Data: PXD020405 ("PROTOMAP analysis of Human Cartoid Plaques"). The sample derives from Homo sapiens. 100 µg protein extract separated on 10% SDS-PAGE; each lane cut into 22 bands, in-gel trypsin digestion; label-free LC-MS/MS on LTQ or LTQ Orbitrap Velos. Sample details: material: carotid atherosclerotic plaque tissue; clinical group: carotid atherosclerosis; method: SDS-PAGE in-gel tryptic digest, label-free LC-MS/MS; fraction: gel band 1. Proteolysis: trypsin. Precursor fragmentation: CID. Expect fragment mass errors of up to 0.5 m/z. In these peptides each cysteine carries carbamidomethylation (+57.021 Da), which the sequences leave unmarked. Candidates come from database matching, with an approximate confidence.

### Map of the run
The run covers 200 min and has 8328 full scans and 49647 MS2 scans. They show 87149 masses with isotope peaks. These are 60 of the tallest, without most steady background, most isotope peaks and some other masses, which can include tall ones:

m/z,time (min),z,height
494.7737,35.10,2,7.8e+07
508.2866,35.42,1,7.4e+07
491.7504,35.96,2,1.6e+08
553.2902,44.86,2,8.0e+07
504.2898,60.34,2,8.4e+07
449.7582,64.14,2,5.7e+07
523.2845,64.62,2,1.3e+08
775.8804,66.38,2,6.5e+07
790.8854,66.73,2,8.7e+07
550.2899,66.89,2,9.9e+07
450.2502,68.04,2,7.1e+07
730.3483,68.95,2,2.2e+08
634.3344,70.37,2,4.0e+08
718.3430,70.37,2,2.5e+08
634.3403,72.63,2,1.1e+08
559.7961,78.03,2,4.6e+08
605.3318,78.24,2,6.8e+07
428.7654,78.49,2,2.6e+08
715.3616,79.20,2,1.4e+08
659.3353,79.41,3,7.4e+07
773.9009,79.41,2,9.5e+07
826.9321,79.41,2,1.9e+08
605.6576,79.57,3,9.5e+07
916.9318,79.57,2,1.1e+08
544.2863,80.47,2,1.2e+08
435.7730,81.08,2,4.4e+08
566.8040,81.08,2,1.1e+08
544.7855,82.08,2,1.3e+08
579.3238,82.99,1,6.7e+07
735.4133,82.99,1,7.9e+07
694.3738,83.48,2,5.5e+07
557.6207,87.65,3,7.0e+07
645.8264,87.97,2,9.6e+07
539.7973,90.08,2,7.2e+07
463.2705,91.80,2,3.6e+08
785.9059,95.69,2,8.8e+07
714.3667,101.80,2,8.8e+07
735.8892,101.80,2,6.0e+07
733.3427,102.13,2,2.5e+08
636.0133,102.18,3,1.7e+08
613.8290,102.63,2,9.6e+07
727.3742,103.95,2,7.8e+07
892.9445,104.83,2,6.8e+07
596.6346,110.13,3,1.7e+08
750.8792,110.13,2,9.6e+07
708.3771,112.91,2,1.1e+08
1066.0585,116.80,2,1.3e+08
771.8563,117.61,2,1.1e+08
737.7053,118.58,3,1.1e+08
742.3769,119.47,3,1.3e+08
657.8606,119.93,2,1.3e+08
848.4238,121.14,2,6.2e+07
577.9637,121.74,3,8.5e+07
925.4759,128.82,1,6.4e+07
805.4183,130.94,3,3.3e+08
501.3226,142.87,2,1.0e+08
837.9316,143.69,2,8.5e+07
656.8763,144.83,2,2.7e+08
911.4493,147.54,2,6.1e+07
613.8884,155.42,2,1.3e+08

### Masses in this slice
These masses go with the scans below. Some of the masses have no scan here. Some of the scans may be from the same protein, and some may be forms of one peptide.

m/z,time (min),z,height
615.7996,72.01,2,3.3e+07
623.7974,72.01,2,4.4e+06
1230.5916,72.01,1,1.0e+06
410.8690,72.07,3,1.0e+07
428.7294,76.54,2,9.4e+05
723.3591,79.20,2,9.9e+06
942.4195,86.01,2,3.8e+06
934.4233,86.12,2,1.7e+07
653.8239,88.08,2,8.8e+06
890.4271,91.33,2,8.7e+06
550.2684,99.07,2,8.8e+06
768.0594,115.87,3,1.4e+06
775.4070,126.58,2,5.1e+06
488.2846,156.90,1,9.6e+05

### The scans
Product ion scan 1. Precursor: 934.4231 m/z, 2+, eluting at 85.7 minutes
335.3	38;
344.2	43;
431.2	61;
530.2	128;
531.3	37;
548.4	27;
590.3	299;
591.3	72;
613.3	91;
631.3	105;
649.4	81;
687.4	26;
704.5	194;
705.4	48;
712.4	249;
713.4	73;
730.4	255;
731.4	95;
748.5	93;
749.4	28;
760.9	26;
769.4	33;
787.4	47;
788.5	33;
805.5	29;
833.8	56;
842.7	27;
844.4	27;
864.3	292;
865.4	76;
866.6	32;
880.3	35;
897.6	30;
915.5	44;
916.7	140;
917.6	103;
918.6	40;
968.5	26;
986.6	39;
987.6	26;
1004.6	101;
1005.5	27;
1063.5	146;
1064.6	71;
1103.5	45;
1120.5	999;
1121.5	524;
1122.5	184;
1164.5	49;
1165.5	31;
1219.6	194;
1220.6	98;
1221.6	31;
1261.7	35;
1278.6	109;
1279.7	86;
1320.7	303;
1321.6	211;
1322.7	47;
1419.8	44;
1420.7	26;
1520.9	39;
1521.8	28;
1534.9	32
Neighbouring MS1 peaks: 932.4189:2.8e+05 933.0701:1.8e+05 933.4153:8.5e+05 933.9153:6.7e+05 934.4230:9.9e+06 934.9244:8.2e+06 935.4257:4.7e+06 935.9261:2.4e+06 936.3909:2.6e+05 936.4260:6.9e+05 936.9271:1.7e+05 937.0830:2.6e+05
Matches: {"SPYTVTVGQACNPSACR": "99%"}
Protein: Filamin-A (FLNA, P21333)
Fragment annotation: 335.3 [y(2)]; 590.3 [y(5)]; 704.5 [y(6)]; 864.3 [y(7)]; 1063.5 [y(9)]; 1120.5 [y(10)]; 1219.6 [y(11)]; 1320.7 [y(12)]; 1419.8 [y(13)]; 1520.9 [y(14)]; 760.9 [y(14)^2+]; 842.7 [y(15)^2+]; 548.4 [b(5)]; 649.4 [b(6)]; 748.5 [b(7)]; 805.5 [b(8)]; 1004.6 [b(10)]; 1164.5 [b(11)]; 1278.6 [b(12)]; 687.4 [y(6)-NH3]; 1103.5 [y(10)-NH3]; 431.2 [b(4)-H2O]; 530.2 [b(5)-H2O]; 631.3 [b(6)-H2O]; 730.4 [b(7)-H2O]; 787.4 [b(8)-H2O]; 915.5 [b(9)-H2O]; 986.6 [b(10)-H2O]; 1261.7 [b(12)-NH3]; 591.3 [y(5) isotope]; 705.4 [y(6) isotope]; 731.4 [b(7)-H2O isotope]; 749.4 [b(7) isotope]; 865.4 [y(7) isotope]; 1005.5 [b(10) isotope]; 1064.6 [y(9) isotope]; 1121.5 [y(10) isotope]; 1165.5 [b(11) isotope]; 1220.6 [y(11) isotope]; 1279.7 [b(12) isotope]; 1321.6 [y(12) isotope]; 1420.7 [y(13) isotope]; 1521.8 [y(14) isotope]

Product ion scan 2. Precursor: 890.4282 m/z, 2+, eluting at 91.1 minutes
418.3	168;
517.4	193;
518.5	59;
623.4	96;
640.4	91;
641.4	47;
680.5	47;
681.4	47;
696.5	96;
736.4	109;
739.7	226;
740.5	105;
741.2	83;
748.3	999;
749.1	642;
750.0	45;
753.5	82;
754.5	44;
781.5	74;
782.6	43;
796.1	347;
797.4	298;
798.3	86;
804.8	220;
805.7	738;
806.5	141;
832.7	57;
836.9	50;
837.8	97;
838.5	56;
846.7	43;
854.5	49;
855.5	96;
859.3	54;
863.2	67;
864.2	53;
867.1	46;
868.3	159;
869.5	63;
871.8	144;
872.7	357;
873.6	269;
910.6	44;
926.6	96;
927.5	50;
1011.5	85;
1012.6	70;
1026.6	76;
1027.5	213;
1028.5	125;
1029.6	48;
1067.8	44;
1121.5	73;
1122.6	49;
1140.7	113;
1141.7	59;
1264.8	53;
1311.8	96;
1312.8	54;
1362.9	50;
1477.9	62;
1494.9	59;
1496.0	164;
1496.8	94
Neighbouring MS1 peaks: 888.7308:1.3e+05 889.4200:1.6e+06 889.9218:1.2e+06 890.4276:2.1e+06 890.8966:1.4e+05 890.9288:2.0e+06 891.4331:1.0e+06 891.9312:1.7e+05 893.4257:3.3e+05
Matches: unassigned

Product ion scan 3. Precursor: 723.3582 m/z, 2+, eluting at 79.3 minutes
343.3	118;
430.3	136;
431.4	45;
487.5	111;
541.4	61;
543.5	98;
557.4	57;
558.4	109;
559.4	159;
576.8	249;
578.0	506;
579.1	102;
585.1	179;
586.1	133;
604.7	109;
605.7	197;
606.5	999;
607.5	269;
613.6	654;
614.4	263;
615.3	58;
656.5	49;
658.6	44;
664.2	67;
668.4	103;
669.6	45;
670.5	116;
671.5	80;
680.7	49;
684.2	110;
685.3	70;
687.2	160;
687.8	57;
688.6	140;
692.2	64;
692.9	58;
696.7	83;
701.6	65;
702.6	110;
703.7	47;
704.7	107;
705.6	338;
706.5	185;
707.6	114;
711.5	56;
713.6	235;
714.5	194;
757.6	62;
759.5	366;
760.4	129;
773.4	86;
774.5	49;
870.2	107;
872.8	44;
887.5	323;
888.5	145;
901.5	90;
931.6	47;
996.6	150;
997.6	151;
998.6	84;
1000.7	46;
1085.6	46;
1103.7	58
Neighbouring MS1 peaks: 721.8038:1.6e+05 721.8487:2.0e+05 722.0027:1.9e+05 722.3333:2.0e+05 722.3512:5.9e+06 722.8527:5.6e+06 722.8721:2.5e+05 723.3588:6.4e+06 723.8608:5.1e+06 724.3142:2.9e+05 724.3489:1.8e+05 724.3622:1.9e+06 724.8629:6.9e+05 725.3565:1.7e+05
Matches: {"AFGP(ox)GLQGGSAGSPAR": "65%"}
Protein: Filamin-A (FLNA, P21333), if the peptide is right
Fragment annotation: 343.3 [y(3)]; 430.3 [y(4)]; 487.5 [y(5)]; 558.4 [y(6)]; 759.5 [y(9)]; 887.5 [y(10)]; 1000.7 [y(11)]; 687.8 [y(15)^2+]; 559.4 [b(6)]; 1103.7 [b(13)]; 1085.6 [b(13)-H2O]; 773.4 [a(9)]; 931.6 [a(11)]; 431.4 [y(4) isotope]; 760.4 [y(9) isotope]

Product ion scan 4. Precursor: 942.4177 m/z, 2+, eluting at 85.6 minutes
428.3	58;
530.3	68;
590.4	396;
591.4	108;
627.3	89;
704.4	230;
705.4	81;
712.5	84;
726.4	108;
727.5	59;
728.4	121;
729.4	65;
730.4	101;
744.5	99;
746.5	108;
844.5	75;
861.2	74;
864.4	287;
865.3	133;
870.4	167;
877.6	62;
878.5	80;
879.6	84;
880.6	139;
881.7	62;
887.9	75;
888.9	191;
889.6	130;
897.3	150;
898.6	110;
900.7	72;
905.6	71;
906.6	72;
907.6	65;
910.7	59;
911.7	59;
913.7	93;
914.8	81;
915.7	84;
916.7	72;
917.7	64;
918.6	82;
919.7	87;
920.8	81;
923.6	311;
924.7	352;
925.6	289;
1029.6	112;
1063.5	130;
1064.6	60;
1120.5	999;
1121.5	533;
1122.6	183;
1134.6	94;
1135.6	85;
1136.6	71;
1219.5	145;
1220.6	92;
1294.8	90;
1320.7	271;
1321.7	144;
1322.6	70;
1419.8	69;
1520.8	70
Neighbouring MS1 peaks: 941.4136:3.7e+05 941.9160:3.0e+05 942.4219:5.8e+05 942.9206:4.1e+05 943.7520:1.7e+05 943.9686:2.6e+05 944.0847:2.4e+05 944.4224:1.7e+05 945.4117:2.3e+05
Relative to scan 1, this peptide measures about 15.99 Da heavier. Recurring here: scan 1's y(6), y(7), y(9), y(10), y(11), y(12), y(13) and y(14). Shifted by that mass: scan 1's b(12) to 1294.8.
Matches: {"SP(ox)YTVTVGQACNPSACR": "70%"}
Protein: Filamin-A (FLNA, P21333), if the peptide is right
Fragment annotation: 590.4 [y(5)]; 704.4 [y(6)]; 864.4 [y(7)]; 1063.5 [y(9)]; 1120.5 [y(10)]; 1219.5 [y(11)]; 1320.7 [y(12)]; 1419.8 [y(13)]; 1520.8 [y(14)]; 1294.8 [b(12)]; 746.5 [b(7)-H2O]; 591.4 [y(5) isotope]; 705.4 [y(6) isotope]; 865.3 [y(7) isotope]; 1064.6 [y(9) isotope]; 1121.5 [y(10) isotope]; 1220.6 [y(11) isotope]; 1321.7 [y(12) isotope]

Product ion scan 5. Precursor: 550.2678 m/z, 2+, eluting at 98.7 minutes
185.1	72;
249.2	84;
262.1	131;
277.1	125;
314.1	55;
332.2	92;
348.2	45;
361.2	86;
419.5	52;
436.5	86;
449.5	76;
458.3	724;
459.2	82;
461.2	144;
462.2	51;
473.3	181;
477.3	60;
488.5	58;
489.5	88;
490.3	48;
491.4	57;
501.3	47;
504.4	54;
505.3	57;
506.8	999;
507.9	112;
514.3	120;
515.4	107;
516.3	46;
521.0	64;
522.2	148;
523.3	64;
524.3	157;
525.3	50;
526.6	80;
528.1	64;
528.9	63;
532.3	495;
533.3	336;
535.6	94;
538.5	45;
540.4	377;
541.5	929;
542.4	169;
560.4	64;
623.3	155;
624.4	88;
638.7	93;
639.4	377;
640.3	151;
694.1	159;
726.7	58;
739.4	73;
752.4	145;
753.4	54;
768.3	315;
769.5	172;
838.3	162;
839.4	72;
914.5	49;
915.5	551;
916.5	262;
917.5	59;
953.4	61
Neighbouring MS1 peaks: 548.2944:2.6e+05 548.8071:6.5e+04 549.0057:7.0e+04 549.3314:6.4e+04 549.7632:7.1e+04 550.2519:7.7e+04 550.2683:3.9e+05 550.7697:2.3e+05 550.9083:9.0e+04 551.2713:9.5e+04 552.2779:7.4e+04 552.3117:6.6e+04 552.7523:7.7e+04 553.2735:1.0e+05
Matches: no peptide assigned

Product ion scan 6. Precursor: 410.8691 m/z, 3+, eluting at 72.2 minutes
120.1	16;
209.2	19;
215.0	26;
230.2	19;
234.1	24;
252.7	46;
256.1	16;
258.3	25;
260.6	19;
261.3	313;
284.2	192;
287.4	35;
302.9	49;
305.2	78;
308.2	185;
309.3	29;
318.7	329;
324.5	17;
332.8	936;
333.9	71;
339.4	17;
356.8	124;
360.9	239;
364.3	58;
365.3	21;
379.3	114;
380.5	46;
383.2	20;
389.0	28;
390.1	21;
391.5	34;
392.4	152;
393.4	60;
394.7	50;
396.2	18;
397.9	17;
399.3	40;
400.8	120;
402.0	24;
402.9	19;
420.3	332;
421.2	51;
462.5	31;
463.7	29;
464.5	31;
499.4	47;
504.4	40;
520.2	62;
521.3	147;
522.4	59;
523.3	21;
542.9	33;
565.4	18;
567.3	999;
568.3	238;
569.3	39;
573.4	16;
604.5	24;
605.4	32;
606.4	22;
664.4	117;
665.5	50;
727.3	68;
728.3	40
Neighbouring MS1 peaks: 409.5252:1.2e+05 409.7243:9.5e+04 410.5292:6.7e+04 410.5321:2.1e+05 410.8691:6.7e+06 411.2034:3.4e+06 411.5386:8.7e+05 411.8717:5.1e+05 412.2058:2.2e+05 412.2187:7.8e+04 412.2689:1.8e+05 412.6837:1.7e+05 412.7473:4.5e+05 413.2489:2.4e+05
Matches: {"AHVVPCFDASK": "98%"}
Protein: Filamin-A (FLNA, P21333)
Fragment annotation: 234.1 [y(2)]; 305.2 [y(3)]; 420.3 [y(4)]; 567.3 [y(5)]; 284.2 [y(5)^2+]; 727.3 [y(6)]; 364.3 [y(6)^2+]; 308.2 [b(3)]; 504.4 [b(5)]; 252.7 [b(5)^2+]; 664.4 [b(6)]; 332.8 [b(6)^2+]; 463.7 [b(8)^2+]; 499.4 [b(9)^2+]; 542.9 [b(10)^2+]; 379.3 [a(4)]; 120.1 [Imm-F]; 421.2 [y(4) isotope]; 568.3 [y(5) isotope]; 665.5 [b(6) isotope]; 728.3 [y(6) isotope]

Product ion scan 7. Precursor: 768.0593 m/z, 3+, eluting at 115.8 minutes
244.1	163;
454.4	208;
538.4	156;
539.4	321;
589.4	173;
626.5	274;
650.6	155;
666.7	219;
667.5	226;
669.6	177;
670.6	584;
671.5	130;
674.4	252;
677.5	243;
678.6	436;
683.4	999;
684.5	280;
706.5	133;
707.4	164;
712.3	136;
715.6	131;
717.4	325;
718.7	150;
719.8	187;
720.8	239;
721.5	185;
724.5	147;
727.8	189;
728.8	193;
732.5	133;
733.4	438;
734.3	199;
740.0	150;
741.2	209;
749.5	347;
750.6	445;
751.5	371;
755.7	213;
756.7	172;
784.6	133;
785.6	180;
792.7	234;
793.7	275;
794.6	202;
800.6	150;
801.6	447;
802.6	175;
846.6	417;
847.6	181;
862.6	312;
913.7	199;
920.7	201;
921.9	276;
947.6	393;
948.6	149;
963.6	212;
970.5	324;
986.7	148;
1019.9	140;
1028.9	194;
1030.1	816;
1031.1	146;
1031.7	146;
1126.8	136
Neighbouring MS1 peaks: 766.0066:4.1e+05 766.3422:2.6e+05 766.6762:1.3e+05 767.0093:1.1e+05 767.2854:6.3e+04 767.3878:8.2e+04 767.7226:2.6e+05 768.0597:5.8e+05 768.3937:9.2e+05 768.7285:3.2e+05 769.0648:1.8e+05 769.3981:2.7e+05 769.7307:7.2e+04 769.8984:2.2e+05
Matches: {"YTP(ox)VQQGPVGVNVTYGGDPIPK": "50%", "YTPVQQGP(ox)VGVNVTYGGDPIPK": "10%"}
The fragments leave the site open.
Protein: Filamin-A (FLNA, P21333), if the peptide is right
Fragment annotation (best match): 244.1 [y(2)]; 454.4 [y(4)]; 626.5 [y(6)]; 683.4 [y(7)]; 846.6 [y(8)]; 947.6 [y(9)]; 785.6 [y(16)^2+]; 913.7 [y(18)^2+]; 1019.9 [y(20)^2+]; 733.4 [b(6)]; 986.7 [b(9)]; 678.6 [b(13)^2+]; 1030.1 [b(20)^2+]; 669.6 [b(13)-H2O^2+]; 801.6 [b(15)-H2O^2+]; 684.5 [y(7) isotope]; 734.3 [b(6) isotope]; 847.6 [y(8) isotope]; 948.6 [y(9) isotope]

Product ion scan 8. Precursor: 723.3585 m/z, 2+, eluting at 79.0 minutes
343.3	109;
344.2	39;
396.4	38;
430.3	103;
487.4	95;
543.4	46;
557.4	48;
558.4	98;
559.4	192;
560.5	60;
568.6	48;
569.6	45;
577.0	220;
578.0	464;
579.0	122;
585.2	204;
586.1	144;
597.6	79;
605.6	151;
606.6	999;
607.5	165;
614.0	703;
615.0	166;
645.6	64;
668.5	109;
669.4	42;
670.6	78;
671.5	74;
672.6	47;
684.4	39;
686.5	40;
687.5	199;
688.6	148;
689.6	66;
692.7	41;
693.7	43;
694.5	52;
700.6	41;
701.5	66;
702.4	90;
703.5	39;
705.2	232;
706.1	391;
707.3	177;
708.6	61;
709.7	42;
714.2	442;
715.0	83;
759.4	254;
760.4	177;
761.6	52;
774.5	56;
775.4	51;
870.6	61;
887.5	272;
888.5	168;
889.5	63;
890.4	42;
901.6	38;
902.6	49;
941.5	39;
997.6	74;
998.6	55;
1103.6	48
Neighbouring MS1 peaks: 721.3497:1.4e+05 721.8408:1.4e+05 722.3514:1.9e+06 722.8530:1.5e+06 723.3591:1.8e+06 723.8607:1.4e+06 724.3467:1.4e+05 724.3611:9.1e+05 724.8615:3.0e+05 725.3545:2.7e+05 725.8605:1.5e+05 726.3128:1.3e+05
Matches: {"AFGP(ox)GLQGGSAGSPAR": "65%"}
Protein: Filamin-A (FLNA, P21333), if the peptide is right
Fragment annotation: 343.3 [y(3)]; 430.3 [y(4)]; 487.4 [y(5)]; 558.4 [y(6)]; 702.4 [y(8)]; 759.4 [y(9)]; 887.5 [y(10)]; 559.4 [b(6)]; 687.5 [b(7)]; 888.5 [b(10)]; 1103.6 [b(13)]; 684.4 [y(8)-H2O]; 577.0 [y(13)-H2O^2+]; 941.5 [b(11)-H2O]; 714.2 [parent-H2O^2+]; 560.5 [b(6) isotope]; 703.5 [y(8) isotope]; 889.5 [b(10) isotope]

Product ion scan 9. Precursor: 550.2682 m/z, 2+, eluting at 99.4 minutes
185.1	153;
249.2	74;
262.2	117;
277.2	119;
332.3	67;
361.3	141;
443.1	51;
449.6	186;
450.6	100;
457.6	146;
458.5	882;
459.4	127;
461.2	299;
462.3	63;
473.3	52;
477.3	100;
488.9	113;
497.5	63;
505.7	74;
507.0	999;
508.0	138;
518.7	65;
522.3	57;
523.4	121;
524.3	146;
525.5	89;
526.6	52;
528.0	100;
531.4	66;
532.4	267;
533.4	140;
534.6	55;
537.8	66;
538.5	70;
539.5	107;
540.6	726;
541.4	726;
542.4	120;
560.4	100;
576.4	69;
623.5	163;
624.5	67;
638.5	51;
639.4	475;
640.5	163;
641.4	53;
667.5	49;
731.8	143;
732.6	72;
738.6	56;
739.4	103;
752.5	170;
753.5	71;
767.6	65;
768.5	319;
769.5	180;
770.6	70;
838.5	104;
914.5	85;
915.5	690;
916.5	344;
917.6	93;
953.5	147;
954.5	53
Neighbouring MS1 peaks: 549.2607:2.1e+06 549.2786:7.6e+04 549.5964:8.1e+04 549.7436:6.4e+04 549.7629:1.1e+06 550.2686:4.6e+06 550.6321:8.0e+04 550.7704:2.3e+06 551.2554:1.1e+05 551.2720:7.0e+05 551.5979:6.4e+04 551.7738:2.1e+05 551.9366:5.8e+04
Matches: unassigned

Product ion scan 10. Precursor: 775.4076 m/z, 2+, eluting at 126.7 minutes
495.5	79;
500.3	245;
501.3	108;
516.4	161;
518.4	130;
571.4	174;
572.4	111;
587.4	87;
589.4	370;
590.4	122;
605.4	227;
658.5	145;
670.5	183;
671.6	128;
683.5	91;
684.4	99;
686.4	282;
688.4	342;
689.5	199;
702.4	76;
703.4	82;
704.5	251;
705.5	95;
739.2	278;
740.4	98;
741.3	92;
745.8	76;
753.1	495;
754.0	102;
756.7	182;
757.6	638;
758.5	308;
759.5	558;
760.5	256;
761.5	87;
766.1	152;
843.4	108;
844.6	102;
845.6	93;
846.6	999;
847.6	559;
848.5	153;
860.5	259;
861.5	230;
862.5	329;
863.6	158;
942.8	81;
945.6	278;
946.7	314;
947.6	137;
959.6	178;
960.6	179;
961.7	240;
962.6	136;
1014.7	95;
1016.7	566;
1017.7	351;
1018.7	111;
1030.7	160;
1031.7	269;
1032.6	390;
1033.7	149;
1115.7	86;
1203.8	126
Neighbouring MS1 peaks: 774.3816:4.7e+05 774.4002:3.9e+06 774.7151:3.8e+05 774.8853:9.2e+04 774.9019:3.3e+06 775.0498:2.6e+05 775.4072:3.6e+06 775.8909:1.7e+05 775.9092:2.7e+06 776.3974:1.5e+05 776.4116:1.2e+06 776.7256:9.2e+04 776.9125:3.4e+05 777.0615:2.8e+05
Matches: no peptide assigned

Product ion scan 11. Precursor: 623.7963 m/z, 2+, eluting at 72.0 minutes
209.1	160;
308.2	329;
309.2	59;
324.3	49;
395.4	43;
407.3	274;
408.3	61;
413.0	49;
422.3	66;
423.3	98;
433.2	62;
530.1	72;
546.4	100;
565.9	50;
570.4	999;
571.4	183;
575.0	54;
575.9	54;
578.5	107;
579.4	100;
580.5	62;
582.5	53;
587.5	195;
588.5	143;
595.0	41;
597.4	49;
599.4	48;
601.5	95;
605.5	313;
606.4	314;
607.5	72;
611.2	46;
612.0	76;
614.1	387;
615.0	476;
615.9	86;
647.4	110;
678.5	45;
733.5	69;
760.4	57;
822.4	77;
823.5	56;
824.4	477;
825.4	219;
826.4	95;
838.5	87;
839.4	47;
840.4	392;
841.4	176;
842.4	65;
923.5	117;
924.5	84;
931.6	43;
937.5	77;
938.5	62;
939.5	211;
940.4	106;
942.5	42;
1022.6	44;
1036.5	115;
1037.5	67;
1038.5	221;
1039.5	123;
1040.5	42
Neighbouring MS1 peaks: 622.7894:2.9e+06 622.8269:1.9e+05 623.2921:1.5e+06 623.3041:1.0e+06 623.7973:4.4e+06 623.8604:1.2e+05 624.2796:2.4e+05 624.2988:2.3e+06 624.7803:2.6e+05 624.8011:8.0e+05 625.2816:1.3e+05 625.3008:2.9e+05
Matches: {"AHVVP(ox)CFDASK": "70%"}
Protein: Filamin-A (FLNA, P21333), if the peptide is right
Fragment annotation: 840.4 [y(7)]; 939.5 [y(8)]; 1038.5 [y(9)]; 209.1 [b(2)]; 308.2 [b(3)]; 407.3 [b(4)]; 942.5 [b(8)]; 822.4 [y(7)-H2O]; 615.0 [parent-H2O^2+]; 408.3 [b(4) isotope]; 841.4 [y(7) isotope]; 940.4 [y(8) isotope]; 1039.5 [y(9) isotope]

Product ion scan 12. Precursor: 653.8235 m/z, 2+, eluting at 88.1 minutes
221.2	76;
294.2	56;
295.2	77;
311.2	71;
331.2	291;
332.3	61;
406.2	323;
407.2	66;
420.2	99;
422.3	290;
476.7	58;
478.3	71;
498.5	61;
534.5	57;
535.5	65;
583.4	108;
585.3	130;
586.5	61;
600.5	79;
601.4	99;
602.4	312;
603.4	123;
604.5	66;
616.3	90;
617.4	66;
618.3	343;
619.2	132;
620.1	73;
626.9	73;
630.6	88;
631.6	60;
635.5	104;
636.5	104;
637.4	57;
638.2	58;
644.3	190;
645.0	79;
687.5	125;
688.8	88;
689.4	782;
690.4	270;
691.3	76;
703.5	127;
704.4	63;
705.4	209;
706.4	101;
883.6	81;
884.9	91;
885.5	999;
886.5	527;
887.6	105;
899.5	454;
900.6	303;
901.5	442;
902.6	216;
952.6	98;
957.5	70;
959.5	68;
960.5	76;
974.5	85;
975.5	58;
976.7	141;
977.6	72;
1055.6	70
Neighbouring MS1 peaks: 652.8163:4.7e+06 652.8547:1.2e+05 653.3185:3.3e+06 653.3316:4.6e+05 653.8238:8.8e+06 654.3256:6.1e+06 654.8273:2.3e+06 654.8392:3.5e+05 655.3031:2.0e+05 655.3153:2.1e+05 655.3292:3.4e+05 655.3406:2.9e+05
Matches: {"YGGQP(ox)VPNFPSK": "30%", "YGGQPVP(ox)NFPSK": "10%"}
The fragments leave the site open.
Protein: Filamin-A (FLNA, P21333), if the peptide is right
Fragment annotation (best match): 331.2 [y(3)]; 478.3 [y(4)]; 689.4 [y(6)]; 901.5 [y(8)]; 221.2 [b(2)]; 406.2 [b(4)]; 618.3 [b(6)]; 883.6 [y(8)-H2O]; 601.4 [b(6)-NH3]; 959.5 [b(9)-NH3]; 1055.6 [b(10)-H2O]; 645.0 [parent-H2O^2+]; 407.2 [b(4) isotope]; 619.2 [b(6) isotope]; 690.4 [y(6) isotope]; 902.6 [y(8) isotope]

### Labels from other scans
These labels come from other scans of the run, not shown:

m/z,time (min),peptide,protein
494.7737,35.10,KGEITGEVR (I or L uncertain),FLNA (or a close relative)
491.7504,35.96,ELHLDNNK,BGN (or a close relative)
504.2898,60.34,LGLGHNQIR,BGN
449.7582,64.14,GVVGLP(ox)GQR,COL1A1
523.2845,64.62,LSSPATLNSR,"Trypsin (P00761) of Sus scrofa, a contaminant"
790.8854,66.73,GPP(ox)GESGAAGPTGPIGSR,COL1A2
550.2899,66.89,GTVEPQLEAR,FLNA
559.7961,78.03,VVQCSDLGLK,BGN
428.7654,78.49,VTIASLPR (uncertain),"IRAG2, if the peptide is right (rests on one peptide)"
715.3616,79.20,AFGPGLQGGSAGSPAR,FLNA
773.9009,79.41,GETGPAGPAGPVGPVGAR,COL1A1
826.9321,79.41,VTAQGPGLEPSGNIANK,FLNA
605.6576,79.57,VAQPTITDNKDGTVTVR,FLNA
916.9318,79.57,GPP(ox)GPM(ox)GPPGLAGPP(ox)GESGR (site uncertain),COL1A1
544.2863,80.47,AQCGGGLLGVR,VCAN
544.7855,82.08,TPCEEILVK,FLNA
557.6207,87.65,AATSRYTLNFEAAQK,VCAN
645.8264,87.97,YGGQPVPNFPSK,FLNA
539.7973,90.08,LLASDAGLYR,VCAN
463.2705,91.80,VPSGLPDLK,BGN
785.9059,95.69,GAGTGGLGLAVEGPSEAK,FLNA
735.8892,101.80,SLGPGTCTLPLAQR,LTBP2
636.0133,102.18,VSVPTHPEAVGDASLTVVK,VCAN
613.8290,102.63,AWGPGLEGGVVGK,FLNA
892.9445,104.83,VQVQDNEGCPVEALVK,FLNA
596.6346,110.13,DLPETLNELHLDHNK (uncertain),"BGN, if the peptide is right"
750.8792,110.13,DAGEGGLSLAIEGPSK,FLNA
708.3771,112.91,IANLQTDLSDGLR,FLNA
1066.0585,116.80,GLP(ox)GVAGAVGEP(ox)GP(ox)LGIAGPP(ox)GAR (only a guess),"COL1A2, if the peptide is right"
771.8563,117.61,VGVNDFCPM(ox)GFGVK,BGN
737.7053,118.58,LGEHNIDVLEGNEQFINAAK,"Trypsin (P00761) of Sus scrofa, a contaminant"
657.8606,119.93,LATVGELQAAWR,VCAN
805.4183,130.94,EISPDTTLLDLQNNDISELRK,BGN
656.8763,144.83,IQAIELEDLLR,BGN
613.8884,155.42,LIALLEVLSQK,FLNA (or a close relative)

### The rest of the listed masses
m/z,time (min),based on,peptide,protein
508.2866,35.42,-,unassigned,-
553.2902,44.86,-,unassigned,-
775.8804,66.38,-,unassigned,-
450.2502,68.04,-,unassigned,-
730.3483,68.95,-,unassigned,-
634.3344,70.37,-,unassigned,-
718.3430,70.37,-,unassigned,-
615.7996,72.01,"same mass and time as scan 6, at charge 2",AHVVPCFDASK,FLNA
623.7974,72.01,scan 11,AHVVP(ox)CFDASK (uncertain),"FLNA, if the peptide is right"
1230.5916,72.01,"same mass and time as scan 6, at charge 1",AHVVPCFDASK,FLNA
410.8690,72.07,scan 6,AHVVPCFDASK,FLNA
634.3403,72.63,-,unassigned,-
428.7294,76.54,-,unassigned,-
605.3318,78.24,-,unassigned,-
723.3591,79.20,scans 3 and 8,AFGP(ox)GLQGGSAGSPAR (uncertain),"FLNA, if the peptide is right"
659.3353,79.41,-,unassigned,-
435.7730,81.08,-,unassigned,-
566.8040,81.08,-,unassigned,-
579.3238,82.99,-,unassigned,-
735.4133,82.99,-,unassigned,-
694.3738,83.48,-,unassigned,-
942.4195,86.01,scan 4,SP(ox)YTVTVGQACNPSACR (uncertain),"FLNA, if the peptide is right"
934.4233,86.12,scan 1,SPYTVTVGQACNPSACR,FLNA
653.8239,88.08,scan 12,YGGQP(ox)VPNFPSK (only a guess),"FLNA, if the peptide is right"
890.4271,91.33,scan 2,unassigned,-
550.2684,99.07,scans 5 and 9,unassigned,-
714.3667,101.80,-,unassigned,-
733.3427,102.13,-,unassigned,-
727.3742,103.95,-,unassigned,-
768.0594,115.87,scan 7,YTP(ox)VQQGPVGVNVTYGGDPIPK (uncertain),"FLNA, if the peptide is right"
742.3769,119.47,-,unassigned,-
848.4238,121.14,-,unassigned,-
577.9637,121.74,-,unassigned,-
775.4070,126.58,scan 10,unassigned,-
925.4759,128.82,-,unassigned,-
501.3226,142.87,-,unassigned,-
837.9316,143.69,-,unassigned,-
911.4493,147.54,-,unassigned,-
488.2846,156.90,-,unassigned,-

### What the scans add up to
- Scans 1 and 6: 2 peptides of Filamin-A (FLNA, P21333). These scans cover residues 468-484 and 1152-1162 of its 2647 residues. Scans 3, 4, 7, 8, 11 and 12 may belong here too.